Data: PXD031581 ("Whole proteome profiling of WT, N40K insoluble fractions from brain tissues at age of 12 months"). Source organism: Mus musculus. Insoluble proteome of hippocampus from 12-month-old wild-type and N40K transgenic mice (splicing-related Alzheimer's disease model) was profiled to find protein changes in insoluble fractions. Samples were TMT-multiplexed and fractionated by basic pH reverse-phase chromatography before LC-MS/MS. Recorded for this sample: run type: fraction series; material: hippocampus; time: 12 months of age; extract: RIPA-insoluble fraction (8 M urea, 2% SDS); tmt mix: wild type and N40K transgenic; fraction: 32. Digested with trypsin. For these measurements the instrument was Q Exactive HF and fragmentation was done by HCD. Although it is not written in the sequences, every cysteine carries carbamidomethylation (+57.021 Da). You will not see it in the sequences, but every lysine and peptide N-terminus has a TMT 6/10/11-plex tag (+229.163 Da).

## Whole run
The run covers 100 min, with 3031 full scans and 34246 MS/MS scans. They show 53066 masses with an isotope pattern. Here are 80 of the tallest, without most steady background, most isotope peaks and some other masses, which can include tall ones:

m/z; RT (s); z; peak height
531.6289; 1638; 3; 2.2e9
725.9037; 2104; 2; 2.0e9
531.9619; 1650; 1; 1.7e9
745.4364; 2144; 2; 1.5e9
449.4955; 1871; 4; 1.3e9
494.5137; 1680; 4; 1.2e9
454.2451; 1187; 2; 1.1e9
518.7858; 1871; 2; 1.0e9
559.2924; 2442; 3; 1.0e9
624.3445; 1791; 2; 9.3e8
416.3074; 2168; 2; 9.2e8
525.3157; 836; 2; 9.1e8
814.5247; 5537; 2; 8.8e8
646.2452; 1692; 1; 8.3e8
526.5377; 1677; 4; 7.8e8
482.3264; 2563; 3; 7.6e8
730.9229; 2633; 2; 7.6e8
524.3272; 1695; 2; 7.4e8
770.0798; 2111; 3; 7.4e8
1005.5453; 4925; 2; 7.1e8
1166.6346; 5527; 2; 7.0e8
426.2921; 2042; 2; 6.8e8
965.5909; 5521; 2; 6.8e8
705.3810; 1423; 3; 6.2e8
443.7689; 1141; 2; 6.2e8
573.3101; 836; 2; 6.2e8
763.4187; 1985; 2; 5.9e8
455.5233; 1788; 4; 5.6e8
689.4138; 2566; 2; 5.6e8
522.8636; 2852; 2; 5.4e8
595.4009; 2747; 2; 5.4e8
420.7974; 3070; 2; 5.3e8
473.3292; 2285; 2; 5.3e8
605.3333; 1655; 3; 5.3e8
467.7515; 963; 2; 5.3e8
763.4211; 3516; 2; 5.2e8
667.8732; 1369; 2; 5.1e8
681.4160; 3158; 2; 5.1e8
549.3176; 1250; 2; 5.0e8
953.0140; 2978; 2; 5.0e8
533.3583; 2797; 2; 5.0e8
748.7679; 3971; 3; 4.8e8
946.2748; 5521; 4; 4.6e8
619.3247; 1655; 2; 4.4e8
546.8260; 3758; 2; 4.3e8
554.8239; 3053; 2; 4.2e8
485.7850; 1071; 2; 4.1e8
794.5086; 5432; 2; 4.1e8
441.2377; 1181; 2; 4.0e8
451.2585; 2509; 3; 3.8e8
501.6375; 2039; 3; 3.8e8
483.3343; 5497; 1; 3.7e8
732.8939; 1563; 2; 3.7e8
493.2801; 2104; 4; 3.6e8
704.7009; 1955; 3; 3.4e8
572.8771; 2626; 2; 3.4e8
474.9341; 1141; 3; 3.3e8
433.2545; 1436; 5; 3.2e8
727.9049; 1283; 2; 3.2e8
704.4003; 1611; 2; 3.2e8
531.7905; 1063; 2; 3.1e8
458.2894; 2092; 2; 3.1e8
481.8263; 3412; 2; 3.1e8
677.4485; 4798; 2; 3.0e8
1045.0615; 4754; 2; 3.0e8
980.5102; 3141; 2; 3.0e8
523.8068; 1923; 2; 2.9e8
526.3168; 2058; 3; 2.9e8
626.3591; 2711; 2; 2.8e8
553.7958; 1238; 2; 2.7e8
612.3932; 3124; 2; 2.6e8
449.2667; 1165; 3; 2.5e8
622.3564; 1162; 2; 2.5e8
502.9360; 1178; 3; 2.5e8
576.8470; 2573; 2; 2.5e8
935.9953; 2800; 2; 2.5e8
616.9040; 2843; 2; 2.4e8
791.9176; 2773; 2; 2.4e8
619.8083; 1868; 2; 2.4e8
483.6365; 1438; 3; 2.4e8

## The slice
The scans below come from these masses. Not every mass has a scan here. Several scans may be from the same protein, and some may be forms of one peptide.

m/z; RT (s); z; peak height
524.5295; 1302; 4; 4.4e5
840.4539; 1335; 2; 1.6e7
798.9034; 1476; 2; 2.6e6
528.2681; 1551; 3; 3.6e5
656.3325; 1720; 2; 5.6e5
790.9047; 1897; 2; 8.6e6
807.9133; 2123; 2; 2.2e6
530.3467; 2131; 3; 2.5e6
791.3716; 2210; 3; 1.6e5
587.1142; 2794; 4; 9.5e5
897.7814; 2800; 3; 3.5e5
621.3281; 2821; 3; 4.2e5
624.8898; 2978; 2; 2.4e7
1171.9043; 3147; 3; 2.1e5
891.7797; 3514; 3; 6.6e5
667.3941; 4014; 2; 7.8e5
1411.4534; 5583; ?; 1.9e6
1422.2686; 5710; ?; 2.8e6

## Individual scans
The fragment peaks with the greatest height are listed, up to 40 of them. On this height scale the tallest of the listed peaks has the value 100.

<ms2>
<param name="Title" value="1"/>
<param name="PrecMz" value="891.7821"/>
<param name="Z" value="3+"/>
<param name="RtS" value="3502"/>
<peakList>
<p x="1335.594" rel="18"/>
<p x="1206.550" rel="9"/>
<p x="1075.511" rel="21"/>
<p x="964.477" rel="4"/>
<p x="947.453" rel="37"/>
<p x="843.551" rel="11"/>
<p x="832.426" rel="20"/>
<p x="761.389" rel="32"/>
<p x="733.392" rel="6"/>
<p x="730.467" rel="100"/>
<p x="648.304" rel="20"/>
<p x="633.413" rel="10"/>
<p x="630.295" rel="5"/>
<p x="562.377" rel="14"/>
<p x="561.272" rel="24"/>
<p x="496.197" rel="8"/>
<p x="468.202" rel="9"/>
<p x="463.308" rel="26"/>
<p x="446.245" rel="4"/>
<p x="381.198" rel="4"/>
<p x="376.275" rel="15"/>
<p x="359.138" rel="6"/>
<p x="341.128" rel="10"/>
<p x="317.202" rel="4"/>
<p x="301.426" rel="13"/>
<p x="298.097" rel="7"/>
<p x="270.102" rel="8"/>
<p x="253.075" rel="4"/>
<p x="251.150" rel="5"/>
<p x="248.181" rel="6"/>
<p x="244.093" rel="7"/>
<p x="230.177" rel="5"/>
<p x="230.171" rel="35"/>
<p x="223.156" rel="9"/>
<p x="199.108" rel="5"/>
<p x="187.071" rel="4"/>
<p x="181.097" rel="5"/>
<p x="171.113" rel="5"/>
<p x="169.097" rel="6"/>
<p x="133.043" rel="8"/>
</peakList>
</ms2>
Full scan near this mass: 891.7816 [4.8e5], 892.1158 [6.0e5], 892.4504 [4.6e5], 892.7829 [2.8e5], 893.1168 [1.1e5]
Best candidate: SEDSLADQMEPTCHLPAVSK, 99%
From: Signal-induced proliferation-associated 1-like protein 1 (Sipa1l1, Q8C0T5)
Assigned peaks: 133.043 is C(cam) immonium | 169.097 is int PA | 171.113 is int AV | 181.097 is int PT-H2O | 187.071 is int AD | 199.108 is int PT | 223.156 is y2-H2O^2+ | 230.171 is cleaved tag | 244.093 is int DQ | 251.150 is int HL | 270.102 is int CH-CO | 298.097 is int CH | 317.202 is b1 | 341.128 is int PTC-H2O | 359.138 is int PTC | 376.275 is y1 | 446.245 is b2 | 463.308 is y2 | 496.197 is int PTCH | 561.272 is b3 | 562.377 is y3 | 630.295 is b4-H2O | 633.413 is y4 | 648.304 is b4 | 730.467 is y5 | 733.392 is a5 | 761.389 is b5 | 832.426 is b6 | 843.551 is y6 | 947.453 is b7 | 1075.511 is b8 | 1206.550 is b9 | 1335.594 is b10

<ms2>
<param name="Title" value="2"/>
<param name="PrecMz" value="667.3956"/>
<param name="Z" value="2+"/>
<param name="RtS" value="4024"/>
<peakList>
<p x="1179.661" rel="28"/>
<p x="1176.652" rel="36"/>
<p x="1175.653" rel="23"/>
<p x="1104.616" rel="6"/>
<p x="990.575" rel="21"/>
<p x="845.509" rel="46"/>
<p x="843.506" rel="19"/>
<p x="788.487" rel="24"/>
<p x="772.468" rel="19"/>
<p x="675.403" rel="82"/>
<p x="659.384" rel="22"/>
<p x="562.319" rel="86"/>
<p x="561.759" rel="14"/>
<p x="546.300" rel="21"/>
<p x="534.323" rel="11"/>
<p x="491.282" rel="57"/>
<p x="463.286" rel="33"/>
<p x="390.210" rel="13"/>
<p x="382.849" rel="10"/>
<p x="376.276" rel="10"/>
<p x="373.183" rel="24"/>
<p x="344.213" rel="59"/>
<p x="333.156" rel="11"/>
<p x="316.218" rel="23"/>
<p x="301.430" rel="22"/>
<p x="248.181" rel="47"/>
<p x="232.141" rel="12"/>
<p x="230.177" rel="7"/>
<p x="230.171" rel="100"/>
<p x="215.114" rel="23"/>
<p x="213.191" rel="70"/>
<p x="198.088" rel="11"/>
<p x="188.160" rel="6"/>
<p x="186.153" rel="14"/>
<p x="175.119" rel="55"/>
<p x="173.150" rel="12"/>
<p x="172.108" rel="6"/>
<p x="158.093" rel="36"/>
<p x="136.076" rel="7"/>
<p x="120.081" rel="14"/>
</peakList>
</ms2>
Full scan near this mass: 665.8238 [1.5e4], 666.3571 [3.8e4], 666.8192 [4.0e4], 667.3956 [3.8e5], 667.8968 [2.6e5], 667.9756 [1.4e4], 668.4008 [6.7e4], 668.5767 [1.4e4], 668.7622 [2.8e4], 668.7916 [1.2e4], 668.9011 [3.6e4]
Best candidate: NFALLGVGTGR, 99%
From: Ubiquitin-like modifier-activating enzyme 6 (Uba6, Q8C7R4)
Assigned peaks: 120.081 is F immonium | 158.093 is y1-NH3 | 175.119 is y1 | 215.114 is y2-NH3 | 230.171 is cleaved tag | 232.141 is y2 | 316.218 is a1 | 344.213 is b1 | 373.183 is y4-NH3 | 390.210 is y4 | 463.286 is a2 | 491.282 is b2 | 534.323 is a3 | 546.300 is y6 | 562.319 is b3 | 659.384 is y7 | 675.403 is b4 | 772.468 is y8 | 788.487 is b5 | 843.506 is y9 | 845.509 is b6 | 990.575 is y10

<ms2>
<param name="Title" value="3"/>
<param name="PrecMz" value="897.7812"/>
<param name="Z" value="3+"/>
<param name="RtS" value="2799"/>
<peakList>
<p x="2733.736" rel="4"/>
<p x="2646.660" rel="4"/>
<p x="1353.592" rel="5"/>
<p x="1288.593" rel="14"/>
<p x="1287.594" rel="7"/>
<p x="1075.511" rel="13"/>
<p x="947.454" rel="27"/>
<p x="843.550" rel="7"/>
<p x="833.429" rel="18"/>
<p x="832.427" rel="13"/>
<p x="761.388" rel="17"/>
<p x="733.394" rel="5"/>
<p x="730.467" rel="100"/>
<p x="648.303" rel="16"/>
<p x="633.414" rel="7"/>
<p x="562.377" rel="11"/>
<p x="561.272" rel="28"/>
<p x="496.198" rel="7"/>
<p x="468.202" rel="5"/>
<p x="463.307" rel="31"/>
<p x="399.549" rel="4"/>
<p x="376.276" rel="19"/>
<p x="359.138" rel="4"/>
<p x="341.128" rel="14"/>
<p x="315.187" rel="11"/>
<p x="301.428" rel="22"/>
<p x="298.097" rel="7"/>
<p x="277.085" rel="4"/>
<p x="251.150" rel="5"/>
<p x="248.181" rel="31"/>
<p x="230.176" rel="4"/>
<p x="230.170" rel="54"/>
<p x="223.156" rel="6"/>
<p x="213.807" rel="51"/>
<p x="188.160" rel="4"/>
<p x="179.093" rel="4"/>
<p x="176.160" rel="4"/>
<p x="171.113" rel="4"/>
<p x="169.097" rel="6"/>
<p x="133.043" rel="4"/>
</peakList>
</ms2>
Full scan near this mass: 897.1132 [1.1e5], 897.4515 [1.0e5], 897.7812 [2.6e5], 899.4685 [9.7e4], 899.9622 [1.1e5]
Best candidate: SEDSLADQM(ox)EPTCHLPAVSK with an M+2 precursor, 70%; alternatively SEDSLADQMEP(ox)TCHLPAVSK with an M+2 precursor, 20%
Same sequence; the site is what is uncertain.
From: Signal-induced proliferation-associated 1-like protein 1 (Sipa1l1, Q8C0T5)
Assigned peaks, taking the likeliest candidate: 133.043 is C(cam) immonium | 169.097 is int PA | 171.113 is int AV | 223.156 is int HL-CO | 230.170 is cleaved tag | 251.150 is int HL | 277.085 is int M(ox)E | 298.097 is int CH | 341.128 is int PTC-H2O | 359.138 is int PTC | 376.276 is y1 | 463.307 is y2 | 496.198 is int PTCH | 561.272 is b3 | 562.377 is y3 | 633.414 is y4 | 648.303 is b4 | 730.467 is y5 | 733.394 is a5 | 761.388 is b5 | 832.427 is b6 | 833.429 is b6 M+1 | 843.550 is y6 | 947.454 is b7 | 1075.511 is b8 | 1287.594 is b10-CH4SO | 1288.593 is b10-CH4SO M+1

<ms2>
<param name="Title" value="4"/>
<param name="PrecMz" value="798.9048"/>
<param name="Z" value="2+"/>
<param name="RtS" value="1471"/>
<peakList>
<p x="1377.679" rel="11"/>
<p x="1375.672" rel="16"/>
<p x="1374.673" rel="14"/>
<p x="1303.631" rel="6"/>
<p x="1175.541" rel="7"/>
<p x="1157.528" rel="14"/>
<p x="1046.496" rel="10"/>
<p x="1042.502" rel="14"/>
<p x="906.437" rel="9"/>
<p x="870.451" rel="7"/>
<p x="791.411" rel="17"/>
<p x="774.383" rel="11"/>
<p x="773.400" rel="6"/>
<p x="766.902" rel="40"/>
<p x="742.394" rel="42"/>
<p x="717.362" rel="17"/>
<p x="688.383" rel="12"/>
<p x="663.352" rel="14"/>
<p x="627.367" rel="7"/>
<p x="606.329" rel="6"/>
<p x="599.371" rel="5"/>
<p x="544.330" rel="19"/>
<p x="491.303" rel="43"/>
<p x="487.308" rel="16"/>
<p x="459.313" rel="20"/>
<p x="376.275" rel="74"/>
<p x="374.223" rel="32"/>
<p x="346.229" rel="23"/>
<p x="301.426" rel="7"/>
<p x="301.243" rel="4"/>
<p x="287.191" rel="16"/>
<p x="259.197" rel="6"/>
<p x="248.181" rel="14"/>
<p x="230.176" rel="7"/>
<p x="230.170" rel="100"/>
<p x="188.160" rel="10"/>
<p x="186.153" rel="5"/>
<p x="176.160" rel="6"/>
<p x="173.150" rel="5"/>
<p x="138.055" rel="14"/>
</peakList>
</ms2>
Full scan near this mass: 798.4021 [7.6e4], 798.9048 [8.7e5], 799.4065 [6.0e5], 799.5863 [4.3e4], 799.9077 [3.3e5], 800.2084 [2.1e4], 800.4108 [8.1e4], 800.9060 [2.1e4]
Best candidate: GSLGM(ox)DQGDDK, 99%
From: Signal-induced proliferation-associated 1-like protein 1 (Sipa1l1, Q8C0T5)
Assigned peaks: 230.170 is cleaved tag | 259.197 is a1 | 287.191 is b1 | 346.229 is a2 | 374.223 is b2 | 376.275 is y1 | 459.313 is a3 | 487.308 is b3 | 491.303 is y2 | 544.330 is b4 | 606.329 is y3 | 627.367 is b5-CH4SO | 663.352 is y4 | 742.394 is b6-CH4SO | 766.902 is p-CH4SO^2+ | 773.400 is y5-H2O | 774.383 is y5-NH3 | 791.411 is y5 | 870.451 is b7-CH4SO | 906.437 is y6 | 1042.502 is b9-CH4SO | 1046.496 is y8-CH4SO | 1157.528 is b10-CH4SO

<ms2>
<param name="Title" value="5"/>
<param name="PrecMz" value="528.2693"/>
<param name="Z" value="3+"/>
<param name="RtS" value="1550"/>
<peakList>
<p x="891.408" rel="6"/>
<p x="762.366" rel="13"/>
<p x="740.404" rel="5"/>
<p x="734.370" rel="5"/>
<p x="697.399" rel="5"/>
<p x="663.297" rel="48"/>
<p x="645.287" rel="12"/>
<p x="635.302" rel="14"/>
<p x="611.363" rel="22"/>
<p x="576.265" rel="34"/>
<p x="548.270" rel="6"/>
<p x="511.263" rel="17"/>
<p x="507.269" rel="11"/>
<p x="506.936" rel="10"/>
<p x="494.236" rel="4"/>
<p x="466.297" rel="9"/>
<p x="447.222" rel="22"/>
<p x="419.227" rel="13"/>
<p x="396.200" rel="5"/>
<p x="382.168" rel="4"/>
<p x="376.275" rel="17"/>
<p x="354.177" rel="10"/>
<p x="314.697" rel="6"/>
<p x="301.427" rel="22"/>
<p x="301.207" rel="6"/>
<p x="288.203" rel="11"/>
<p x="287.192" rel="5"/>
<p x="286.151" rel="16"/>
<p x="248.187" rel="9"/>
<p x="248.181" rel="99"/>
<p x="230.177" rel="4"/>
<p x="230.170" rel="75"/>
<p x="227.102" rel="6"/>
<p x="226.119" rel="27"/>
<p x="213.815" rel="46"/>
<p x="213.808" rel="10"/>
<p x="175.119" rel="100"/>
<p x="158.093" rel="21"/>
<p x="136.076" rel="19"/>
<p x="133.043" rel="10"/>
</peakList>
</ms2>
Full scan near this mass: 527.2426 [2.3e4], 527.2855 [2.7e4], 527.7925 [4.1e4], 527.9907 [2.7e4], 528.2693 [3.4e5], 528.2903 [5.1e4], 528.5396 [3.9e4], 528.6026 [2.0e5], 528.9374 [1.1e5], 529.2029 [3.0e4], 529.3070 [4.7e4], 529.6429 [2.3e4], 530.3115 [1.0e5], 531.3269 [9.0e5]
Best candidate: GCESVEM(ox)TLRR, 99%
From: Signal-induced proliferation-associated 1-like protein 1 (Sipa1l1, Q8C0T5)
Assigned peaks: 133.043 is C(cam) immonium | 158.093 is y1-NH3 | 175.119 is y1 | 230.170 is cleaved tag | 287.192 is b1 | 419.227 is a2 | 447.222 is b2 | 506.936 is p-CH4SO^3+ | 507.269 is p-CH4SO^3+ M+1 | 548.270 is a3 | 576.265 is b3 | 635.302 is a4 | 645.287 is b4-H2O | 663.297 is b4 | 734.370 is a5 | 762.366 is b5 | 891.408 is b6

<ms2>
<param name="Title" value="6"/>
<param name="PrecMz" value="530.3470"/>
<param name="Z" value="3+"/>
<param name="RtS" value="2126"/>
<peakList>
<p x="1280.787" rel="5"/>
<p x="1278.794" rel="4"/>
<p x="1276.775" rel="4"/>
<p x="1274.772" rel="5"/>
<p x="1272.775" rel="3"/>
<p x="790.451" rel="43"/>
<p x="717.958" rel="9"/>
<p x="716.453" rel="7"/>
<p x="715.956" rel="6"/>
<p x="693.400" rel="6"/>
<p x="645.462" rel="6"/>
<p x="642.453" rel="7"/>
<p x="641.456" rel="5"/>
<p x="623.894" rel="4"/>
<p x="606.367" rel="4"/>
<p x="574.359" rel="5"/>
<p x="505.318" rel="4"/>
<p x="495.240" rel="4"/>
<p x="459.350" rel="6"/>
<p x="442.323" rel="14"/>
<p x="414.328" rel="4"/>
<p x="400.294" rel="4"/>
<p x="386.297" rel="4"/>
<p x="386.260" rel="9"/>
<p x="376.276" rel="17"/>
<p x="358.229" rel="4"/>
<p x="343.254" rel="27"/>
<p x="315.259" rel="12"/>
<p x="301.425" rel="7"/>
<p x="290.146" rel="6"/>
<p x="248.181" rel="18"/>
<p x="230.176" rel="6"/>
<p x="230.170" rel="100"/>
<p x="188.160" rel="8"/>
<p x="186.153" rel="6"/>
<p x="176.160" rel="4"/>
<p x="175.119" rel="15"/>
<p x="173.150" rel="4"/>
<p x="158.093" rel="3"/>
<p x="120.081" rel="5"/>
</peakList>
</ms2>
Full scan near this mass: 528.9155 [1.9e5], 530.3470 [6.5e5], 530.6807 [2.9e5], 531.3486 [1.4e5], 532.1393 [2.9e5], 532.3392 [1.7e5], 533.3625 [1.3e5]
Best candidate: LVKPSTEK, 99%
From: Ubiquitin-like modifier-activating enzyme 6 (Uba6, Q8C7R4)
Assigned peaks: 230.170 is cleaved tag | 315.259 is a1 | 343.254 is b1 | 376.276 is y1 | 400.294 is b3^2+ | 414.328 is a2 | 442.323 is b2 | 505.318 is y2 | 574.359 is y6^2+ | 606.367 is y3 | 623.894 is y7^2+ | 693.400 is y4 | 790.451 is y5

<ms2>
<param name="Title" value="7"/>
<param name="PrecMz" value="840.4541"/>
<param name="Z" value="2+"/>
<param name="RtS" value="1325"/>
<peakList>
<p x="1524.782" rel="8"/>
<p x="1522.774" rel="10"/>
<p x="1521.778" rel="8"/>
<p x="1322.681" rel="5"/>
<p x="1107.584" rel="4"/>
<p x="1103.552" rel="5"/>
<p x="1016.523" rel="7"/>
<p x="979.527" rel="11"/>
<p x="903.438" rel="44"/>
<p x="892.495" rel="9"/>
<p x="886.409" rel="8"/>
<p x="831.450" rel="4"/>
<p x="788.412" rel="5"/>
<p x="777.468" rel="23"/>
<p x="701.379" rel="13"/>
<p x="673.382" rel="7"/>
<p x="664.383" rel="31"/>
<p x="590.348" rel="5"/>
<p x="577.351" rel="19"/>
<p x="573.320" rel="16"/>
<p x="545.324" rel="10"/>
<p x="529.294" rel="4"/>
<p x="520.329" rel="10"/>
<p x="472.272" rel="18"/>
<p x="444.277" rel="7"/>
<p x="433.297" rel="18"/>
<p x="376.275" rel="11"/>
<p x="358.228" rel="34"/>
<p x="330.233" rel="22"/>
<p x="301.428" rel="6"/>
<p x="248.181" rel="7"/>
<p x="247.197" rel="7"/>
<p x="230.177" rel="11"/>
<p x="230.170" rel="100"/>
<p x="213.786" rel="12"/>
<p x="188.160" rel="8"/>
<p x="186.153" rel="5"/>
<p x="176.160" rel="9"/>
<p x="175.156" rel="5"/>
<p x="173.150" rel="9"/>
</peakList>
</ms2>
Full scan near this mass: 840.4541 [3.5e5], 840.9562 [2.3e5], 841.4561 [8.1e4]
Best candidate: QNTQSDISGSGK, 99%
From: Signal-induced proliferation-associated 1-like protein 1 (Sipa1l1, Q8C0T5)
Assigned peaks: 230.170 is cleaved tag | 330.233 is a1 | 358.228 is b1 | 376.275 is y1 | 433.297 is y2 | 444.277 is a2 | 472.272 is b2 | 520.329 is y3 | 545.324 is a3 | 573.320 is b3 | 577.351 is y4 | 664.383 is y5 | 673.382 is a4 | 701.379 is b4 | 777.468 is y6 | 788.412 is b5 | 831.450 is p-H2O^2+ | 886.409 is b6-NH3 | 892.495 is y7 | 903.438 is b6 | 979.527 is y8 | 1016.523 is b7 | 1103.552 is b8 | 1107.584 is y9 | 1322.681 is y11

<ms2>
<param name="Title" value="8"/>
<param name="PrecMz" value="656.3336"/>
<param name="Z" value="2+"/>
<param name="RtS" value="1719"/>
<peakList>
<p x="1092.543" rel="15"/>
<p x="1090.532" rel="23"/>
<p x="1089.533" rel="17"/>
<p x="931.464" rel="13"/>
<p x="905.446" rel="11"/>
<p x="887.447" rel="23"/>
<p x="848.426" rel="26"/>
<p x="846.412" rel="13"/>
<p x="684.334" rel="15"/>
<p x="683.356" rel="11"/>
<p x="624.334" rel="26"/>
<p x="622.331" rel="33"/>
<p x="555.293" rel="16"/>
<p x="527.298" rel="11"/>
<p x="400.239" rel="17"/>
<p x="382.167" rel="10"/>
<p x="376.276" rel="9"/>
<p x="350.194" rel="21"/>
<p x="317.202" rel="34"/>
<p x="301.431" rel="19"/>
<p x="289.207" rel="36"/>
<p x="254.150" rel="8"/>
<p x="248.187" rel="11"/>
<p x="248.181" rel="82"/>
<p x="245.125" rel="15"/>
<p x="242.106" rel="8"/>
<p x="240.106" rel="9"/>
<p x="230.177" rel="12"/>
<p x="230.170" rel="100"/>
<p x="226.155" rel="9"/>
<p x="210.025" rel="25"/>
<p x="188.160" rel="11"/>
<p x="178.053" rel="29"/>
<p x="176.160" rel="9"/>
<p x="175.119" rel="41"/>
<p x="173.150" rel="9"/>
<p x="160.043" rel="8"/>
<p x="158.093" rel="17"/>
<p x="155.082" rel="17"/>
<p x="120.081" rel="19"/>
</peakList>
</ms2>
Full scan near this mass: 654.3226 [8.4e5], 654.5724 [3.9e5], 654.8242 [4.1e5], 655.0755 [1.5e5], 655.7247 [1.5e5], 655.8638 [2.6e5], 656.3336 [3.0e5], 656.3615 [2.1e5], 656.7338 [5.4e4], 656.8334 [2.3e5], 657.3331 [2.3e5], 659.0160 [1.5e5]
Best candidate: SM(ox)PEGFGVSR, 90%
From: Signal-induced proliferation-associated 1-like protein 1 (Sipa1l1, Q8C0T5)
Assigned peaks: 120.081 is F immonium | 158.093 is y1-NH3 | 175.119 is y1 | 230.170 is cleaved tag | 245.125 is y2-NH3 | 289.207 is a1 | 317.202 is b1 | 400.239 is b2-CH4SO | 622.331 is y6 | 624.334 is p-CH4SO^2+ | 683.356 is b5-CH4SO | 848.426 is y8 | 887.447 is b7-CH4SO | 931.464 is y9-CH4SO

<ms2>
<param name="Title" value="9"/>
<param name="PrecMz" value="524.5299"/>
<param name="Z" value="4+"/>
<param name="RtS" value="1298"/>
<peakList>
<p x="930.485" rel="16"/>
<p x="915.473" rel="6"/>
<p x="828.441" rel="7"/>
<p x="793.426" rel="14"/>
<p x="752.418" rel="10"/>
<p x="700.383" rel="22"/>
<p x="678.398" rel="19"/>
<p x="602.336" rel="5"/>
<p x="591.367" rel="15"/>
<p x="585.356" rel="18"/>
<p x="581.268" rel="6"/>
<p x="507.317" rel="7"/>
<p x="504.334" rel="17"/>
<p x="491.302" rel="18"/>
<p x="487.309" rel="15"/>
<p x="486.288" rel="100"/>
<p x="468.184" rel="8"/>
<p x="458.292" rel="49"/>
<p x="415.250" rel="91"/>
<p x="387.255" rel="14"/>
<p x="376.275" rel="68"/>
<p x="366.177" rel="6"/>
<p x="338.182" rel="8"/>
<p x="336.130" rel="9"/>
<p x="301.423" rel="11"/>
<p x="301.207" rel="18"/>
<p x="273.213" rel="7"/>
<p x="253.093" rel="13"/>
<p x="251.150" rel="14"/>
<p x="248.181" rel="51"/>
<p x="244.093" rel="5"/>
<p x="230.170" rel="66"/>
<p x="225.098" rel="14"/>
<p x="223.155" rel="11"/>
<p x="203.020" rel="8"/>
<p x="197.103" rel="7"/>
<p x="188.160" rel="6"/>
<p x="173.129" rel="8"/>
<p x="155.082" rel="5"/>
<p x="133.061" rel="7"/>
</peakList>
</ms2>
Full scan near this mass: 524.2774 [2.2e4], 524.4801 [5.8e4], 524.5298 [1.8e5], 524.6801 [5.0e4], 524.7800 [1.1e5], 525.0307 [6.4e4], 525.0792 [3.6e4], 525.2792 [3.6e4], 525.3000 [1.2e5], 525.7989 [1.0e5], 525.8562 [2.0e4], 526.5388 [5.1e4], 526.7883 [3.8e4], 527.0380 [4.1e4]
Best candidate: ANAVDQSHLHDSSQK, 99%
From: Phosphoinositide 3-kinase regulatory subunit 4 (Pik3r4, Q8VD65)
Assigned peaks: 197.103 is int SH-CO | 223.155 is int HL-CO | 225.098 is int SH | 230.170 is cleaved tag | 244.093 is int DQ | 251.150 is int HL | 253.093 is int HD | 273.213 is a1 | 301.207 is b1 | 338.182 is int SHL | 366.177 is int LHD | 376.275 is y1 | 387.255 is a2 | 415.250 is b2 | 458.292 is a3 | 468.184 is int DQSH | 486.288 is b3 | 487.309 is y2-NH3 | 504.334 is y2 | 585.356 is b4 | 591.367 is y3 | 678.398 is y4 | 700.383 is b5 | 793.426 is y5 | 828.441 is b6 | 915.473 is b7 | 930.485 is y6

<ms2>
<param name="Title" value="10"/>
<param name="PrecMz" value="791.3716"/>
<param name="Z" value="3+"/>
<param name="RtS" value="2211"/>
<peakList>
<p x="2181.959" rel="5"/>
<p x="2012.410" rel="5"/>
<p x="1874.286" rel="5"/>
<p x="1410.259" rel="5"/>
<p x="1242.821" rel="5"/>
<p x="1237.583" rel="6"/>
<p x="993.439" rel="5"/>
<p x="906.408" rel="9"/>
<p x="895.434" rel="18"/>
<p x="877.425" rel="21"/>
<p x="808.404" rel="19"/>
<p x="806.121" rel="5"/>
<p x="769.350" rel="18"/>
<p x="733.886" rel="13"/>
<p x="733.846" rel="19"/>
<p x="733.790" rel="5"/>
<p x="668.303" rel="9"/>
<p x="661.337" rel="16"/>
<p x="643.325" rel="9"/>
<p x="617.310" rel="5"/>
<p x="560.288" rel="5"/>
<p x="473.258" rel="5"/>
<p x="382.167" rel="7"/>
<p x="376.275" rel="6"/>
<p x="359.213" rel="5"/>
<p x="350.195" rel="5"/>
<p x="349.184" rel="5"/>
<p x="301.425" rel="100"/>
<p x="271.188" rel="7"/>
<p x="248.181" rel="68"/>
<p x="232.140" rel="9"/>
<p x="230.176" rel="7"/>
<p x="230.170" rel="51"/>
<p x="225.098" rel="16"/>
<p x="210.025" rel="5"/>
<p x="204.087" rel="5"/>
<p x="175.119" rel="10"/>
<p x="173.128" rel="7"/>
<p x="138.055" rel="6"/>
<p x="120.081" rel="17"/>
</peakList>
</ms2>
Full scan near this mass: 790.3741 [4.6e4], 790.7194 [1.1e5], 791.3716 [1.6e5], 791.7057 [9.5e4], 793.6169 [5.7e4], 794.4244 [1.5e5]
Best candidate: ENSTFSINDAASHTSTMSSR, 99%
From: Signal-induced proliferation-associated 1-like protein 1 (Sipa1l1, Q8C0T5)
Assigned peaks: 120.081 is F immonium | 175.119 is y1 | 230.170 is cleaved tag | 349.184 is y3 | 359.213 is b1 | 473.258 is b2 | 560.288 is b3 | 643.325 is b4-H2O | 661.337 is b4 | 668.303 is y6 | 769.350 is y7 | 808.404 is b5 | 877.425 is b6-H2O | 895.434 is b6 | 906.408 is y8 | 993.439 is y9 | 1237.583 is b9

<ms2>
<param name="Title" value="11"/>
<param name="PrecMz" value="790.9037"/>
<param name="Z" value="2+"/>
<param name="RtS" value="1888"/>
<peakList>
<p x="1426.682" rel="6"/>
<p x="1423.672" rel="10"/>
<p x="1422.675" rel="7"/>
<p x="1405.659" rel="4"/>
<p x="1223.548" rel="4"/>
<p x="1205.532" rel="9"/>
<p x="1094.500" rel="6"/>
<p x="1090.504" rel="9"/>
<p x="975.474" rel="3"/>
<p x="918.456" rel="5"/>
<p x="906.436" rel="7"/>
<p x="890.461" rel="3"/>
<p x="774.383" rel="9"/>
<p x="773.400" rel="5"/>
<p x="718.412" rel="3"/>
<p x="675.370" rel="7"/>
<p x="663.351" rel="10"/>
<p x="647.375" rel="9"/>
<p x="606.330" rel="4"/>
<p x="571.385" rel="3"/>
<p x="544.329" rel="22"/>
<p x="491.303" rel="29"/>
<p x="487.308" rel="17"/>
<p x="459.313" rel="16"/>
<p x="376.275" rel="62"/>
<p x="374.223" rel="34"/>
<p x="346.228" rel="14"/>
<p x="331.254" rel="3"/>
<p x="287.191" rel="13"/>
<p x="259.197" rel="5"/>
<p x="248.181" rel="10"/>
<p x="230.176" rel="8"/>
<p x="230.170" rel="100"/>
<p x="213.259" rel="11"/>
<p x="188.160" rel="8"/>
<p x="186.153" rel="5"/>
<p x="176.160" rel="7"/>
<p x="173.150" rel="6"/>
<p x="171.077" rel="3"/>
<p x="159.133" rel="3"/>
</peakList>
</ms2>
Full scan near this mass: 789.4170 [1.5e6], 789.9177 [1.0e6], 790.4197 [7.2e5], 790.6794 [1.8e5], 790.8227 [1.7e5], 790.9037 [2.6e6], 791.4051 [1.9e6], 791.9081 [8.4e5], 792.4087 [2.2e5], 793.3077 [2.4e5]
Compared with scan 4, the neutral mass is about 16.00 Da lighter. The peaks in common include scan 4's b2, b3, b4, y1, y2, y3, y4 and y6.
Best candidate: GSLGMDQGDDK, 99%
From: Signal-induced proliferation-associated 1-like protein 1 (Sipa1l1, Q8C0T5)
Assigned peaks: 230.170 is cleaved tag | 259.197 is a1 | 287.191 is b1 | 346.228 is a2 | 374.223 is b2 | 376.275 is y1 | 459.313 is a3 | 487.308 is b3 | 491.303 is y2 | 544.329 is b4 | 606.330 is y3 | 647.375 is a5 | 663.351 is y4 | 675.370 is b5 | 773.400 is y5-H2O | 774.383 is y5-NH3 | 890.461 is a7 | 906.436 is y6 | 918.456 is b7 | 975.474 is b8 | 1090.504 is b9 | 1094.500 is y8 | 1205.532 is b10

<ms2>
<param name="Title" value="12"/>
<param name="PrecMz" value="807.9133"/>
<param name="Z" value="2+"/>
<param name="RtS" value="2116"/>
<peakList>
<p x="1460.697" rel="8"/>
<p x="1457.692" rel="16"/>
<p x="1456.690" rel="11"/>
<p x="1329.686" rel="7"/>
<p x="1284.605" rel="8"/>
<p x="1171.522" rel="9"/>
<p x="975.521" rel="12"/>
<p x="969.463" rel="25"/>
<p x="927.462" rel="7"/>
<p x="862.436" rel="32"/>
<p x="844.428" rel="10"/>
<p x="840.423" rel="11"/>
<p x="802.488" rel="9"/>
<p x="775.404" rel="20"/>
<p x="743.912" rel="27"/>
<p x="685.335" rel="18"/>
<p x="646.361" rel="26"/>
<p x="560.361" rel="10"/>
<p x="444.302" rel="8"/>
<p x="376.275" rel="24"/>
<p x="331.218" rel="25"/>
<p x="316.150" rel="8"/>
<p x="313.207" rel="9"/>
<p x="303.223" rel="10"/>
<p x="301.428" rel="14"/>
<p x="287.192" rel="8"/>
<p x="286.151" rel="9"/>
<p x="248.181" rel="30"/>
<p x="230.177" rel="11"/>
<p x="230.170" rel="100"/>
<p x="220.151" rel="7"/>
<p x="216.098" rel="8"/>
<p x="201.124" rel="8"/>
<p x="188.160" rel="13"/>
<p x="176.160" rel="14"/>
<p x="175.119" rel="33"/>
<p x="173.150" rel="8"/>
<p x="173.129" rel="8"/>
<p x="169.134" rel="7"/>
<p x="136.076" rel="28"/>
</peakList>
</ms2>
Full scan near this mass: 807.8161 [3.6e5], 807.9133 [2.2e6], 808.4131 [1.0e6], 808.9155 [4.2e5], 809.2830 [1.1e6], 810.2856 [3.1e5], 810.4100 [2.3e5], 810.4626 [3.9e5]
Best candidate: TLSDESIYSSQR, 99%
From: Signal-induced proliferation-associated 1-like protein 1 (Sipa1l1, Q8C0T5)
Assigned peaks: 136.076 is Y immonium | 173.129 is int LS-CO | 175.119 is y1 | 201.124 is int LS | 216.098 is int SQ | 230.170 is cleaved tag | 286.151 is y2-NH3 | 303.223 is a1 | 316.150 is int LSD | 331.218 is b1 | 444.302 is b2 | 646.361 is b4 | 775.404 is b5 | 840.423 is y7 | 844.428 is b6-H2O | 862.436 is b6 | 969.463 is y8 | 975.521 is b7 | 1171.522 is y10 | 1284.605 is y11

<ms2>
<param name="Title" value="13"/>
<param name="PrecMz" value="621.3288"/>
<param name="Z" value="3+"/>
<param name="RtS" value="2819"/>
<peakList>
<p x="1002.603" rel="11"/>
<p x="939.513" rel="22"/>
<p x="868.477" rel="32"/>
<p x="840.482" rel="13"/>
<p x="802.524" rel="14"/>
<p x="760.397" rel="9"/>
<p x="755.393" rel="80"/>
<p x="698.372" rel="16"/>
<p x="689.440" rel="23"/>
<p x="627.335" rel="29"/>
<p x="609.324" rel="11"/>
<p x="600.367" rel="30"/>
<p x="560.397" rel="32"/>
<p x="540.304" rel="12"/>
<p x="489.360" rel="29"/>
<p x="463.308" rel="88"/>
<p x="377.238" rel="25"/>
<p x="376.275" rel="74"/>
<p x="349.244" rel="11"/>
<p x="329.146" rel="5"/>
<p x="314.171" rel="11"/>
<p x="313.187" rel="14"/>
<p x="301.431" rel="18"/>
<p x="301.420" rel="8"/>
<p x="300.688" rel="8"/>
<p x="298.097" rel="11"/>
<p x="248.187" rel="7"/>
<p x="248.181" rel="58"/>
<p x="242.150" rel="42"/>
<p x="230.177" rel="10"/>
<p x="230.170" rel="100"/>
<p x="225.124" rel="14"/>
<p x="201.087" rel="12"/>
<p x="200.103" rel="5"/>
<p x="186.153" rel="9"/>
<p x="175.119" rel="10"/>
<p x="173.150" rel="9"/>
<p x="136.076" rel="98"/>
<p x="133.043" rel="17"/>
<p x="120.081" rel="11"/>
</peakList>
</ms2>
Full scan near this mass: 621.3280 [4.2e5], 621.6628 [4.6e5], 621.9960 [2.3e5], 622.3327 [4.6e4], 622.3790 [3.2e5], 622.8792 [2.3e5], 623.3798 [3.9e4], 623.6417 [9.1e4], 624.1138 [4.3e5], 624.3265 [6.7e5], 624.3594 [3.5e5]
Best candidate: FYSAGLAYCHSK, 99%
From: Retinol dehydrogenase 11 (Rdh11, Q9QYF1)
Assigned peaks: 120.081 is F immonium | 133.043 is C(cam) immonium | 136.076 is Y immonium | 230.170 is cleaved tag | 242.150 is int AGL | 298.097 is int CH | 300.688 is y3^2+ | 313.187 is int AGLA | 349.244 is a1 | 376.275 is y1 | 377.238 is b1 | 463.308 is y2 | 540.304 is b2 | 600.367 is y3 | 609.324 is b3-H2O | 627.335 is b3 | 698.372 is b4 | 755.393 is b5 | 760.397 is y4 | 840.482 is a6 | 868.477 is b6 | 939.513 is b7

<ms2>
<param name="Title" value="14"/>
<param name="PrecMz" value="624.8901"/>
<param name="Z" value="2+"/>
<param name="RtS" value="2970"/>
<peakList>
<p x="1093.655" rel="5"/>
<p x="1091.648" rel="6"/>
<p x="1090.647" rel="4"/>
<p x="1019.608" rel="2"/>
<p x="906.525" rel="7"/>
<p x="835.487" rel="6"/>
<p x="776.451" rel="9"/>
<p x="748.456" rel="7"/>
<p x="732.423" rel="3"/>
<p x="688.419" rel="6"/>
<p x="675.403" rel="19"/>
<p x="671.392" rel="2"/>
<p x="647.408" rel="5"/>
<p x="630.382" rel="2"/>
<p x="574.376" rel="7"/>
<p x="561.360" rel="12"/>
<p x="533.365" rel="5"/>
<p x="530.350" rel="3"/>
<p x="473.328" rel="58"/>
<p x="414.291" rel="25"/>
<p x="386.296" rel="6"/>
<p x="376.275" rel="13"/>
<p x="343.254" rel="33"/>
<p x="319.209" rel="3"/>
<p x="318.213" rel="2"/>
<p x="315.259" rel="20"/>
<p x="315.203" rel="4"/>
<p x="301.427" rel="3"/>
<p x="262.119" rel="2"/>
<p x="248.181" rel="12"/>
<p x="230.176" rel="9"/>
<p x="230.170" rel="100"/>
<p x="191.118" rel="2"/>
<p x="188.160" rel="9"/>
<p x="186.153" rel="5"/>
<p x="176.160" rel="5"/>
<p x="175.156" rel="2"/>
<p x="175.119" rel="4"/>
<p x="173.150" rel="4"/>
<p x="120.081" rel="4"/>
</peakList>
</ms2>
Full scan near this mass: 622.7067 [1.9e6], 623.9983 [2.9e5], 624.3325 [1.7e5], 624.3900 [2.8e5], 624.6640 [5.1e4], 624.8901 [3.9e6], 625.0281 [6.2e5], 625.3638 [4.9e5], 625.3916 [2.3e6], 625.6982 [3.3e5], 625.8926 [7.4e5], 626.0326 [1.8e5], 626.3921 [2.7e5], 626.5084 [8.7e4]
Best candidate: LAFNTPK, 99%
From: Signal-induced proliferation-associated 1-like protein 1 (Sipa1l1, Q8C0T5)
Assigned peaks: 120.081 is F immonium | 230.170 is cleaved tag | 262.119 is int FN | 315.259 is a1 | 343.254 is b1 | 376.275 is y1 | 386.296 is a2 | 414.291 is b2 | 473.328 is y2 | 533.365 is a3 | 561.360 is b3 | 574.376 is y3 | 647.408 is a4 | 671.392 is y4-NH3 | 675.403 is b4 | 688.419 is y4 | 748.456 is a5 | 776.451 is b5 | 835.487 is y5 | 906.525 is y6

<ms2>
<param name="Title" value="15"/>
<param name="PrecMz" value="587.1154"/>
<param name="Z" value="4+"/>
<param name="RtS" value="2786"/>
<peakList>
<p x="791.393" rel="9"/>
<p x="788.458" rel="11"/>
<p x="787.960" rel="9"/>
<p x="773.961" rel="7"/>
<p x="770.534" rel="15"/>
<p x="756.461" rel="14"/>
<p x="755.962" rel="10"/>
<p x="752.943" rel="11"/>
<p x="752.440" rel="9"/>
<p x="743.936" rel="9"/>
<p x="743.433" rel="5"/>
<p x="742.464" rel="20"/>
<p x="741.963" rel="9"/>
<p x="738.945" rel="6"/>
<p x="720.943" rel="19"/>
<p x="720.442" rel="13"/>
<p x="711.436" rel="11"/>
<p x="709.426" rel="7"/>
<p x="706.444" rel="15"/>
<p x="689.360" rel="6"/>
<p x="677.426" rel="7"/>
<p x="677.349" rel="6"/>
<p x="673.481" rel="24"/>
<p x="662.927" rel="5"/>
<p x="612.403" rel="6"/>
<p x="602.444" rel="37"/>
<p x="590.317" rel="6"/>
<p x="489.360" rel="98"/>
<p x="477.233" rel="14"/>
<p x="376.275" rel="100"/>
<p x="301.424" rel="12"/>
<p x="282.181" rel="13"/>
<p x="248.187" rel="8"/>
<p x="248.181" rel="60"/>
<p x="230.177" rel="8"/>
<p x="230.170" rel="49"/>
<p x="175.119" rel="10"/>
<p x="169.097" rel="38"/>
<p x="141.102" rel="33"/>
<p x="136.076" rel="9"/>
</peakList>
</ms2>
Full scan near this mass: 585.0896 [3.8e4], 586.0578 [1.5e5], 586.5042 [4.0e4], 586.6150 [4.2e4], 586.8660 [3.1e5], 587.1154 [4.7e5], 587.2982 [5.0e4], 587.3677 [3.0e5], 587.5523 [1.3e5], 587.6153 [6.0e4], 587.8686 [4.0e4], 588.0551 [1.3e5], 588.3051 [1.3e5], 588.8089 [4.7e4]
Best candidate: KRPQSM(ox)LTSAPALLK with an M+1 precursor, 80%; alternatively KRP(ox)QSMLTSAPALLK with an M+1 precursor, 15%
Same sequence; the site is what is uncertain.
From: Connector enhancer of kinase suppressor of ras 2 (Cnksr2, Q80YA9)
Assigned peaks, taking the likeliest candidate: 141.102 is int AP-CO | 169.097 is int AP | 230.170 is cleaved tag | 282.181 is int PAL | 376.275 is y1 | 489.360 is y2 | 602.444 is y3 | 673.481 is y4 | 743.433 is b9-H2O^2+ | 743.936 is b9-H2O^2+ M+1 | 752.440 is b9^2+ | 752.943 is b9^2+ M+1 | 770.534 is y5 | 787.960 is b10^2+ | 788.458 is b10^2+ M+1

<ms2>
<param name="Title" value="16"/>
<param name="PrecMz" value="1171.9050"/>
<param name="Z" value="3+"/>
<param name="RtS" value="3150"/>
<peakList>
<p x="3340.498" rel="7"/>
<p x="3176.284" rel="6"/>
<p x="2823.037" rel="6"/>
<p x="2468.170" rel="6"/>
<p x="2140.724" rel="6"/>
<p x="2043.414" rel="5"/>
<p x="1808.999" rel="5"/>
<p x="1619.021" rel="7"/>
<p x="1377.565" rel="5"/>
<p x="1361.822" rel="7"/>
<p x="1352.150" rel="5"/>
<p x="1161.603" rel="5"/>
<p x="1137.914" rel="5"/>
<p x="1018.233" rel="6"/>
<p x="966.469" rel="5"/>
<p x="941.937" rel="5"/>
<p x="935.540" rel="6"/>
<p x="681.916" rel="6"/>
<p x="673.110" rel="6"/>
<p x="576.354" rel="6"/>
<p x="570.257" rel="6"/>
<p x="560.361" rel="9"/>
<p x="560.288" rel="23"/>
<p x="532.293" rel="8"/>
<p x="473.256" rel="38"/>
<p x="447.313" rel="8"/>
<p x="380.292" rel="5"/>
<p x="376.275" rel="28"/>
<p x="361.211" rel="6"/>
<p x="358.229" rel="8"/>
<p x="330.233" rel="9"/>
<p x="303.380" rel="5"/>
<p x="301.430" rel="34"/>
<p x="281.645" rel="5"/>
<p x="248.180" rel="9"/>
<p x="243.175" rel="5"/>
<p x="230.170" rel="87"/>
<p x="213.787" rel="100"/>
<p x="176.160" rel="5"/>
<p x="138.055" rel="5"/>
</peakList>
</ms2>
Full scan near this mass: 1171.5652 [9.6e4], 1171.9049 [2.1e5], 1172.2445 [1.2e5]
Best candidate: QDSPPPPYDTYPRPPSM(ox)SCASPYVEAK with an M+2 precursor, 25%; alternatively QDSP(ox)PPPYDTYPRPPSMSCASPYVEAK with an M+2 precursor, 10%; alternatively QDSPP(ox)PPYDTYPRPPSMSCASPYVEAK with an M+2 precursor, 10%; alternatively QDSPPP(ox)PYDTYPRPPSMSCASPYVEAK with an M+2 precursor, 10%
Same sequence; the site is what is uncertain.
From: Connector enhancer of kinase suppressor of ras 2 (Cnksr2, Q80YA9), if the peptide is right
Assigned peaks, taking the likeliest candidate: 230.170 is cleaved tag | 330.233 is a1 | 358.229 is b1 | 376.275 is y1 | 447.313 is y2 | 473.256 is b2 | 532.293 is a3 | 560.288 is b3 | 570.257 is int PPPYD | 576.354 is y3 | 935.540 is y6

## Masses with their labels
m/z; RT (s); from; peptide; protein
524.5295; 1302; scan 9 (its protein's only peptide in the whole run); ANAVDQSHLHDSSQK; Pik3r4 (rests on one peptide)
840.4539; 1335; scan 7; QNTQSDISGSGK; Sipa1l1
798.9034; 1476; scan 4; GSLGM(ox)DQGDDK; Sipa1l1
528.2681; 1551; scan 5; GCESVEM(ox)TLRR; Sipa1l1
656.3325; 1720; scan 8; SM(ox)PEGFGVSR; Sipa1l1
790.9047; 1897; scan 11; GSLGMDQGDDK; Sipa1l1
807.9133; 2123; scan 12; TLSDESIYSSQR; Sipa1l1
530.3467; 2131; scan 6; LVKPSTEK; Uba6
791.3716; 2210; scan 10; ENSTFSINDAASHTSTMSSR; Sipa1l1
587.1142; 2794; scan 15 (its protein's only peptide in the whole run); KRPQSM(ox)LTSAPALLK with an M+1 precursor (site uncertain); Cnksr2 (rests on one peptide)
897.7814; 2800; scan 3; SEDSLADQM(ox)EPTCHLPAVSK with an M+2 precursor (site uncertain); Sipa1l1
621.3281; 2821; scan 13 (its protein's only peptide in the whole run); FYSAGLAYCHSK; Rdh11 (rests on one peptide)
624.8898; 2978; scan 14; LAFNTPK; Sipa1l1
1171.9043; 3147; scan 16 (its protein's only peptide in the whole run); QDSPPPPYDTYPRPPSM(ox)SCASPYVEAK with an M+2 precursor (only a guess); Cnksr2, if the peptide is right (rests on one peptide)
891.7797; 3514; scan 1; SEDSLADQMEPTCHLPAVSK; Sipa1l1
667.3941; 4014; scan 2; NFALLGVGTGR; Uba6
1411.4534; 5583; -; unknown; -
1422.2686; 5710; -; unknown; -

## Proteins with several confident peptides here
- Scans 1, 3, 4, 5, 7, 8, 10, 11, 12 and 14: 8 peptides of Signal-induced proliferation-associated 1-like protein 1 (Sipa1l1, Q8C0T5). These scans cover residues 396-406, 588-594, 948-958, 1170-1179, 1188-1199, 1207-1226, 1389-1408 and 1562-1573 of its 1782 residues.
- Scans 2 and 6: 2 peptides of Ubiquitin-like modifier-activating enzyme 6 (Uba6, Q8C7R4). These scans cover residues 478-488 and 1012-1019 of its 1053 residues.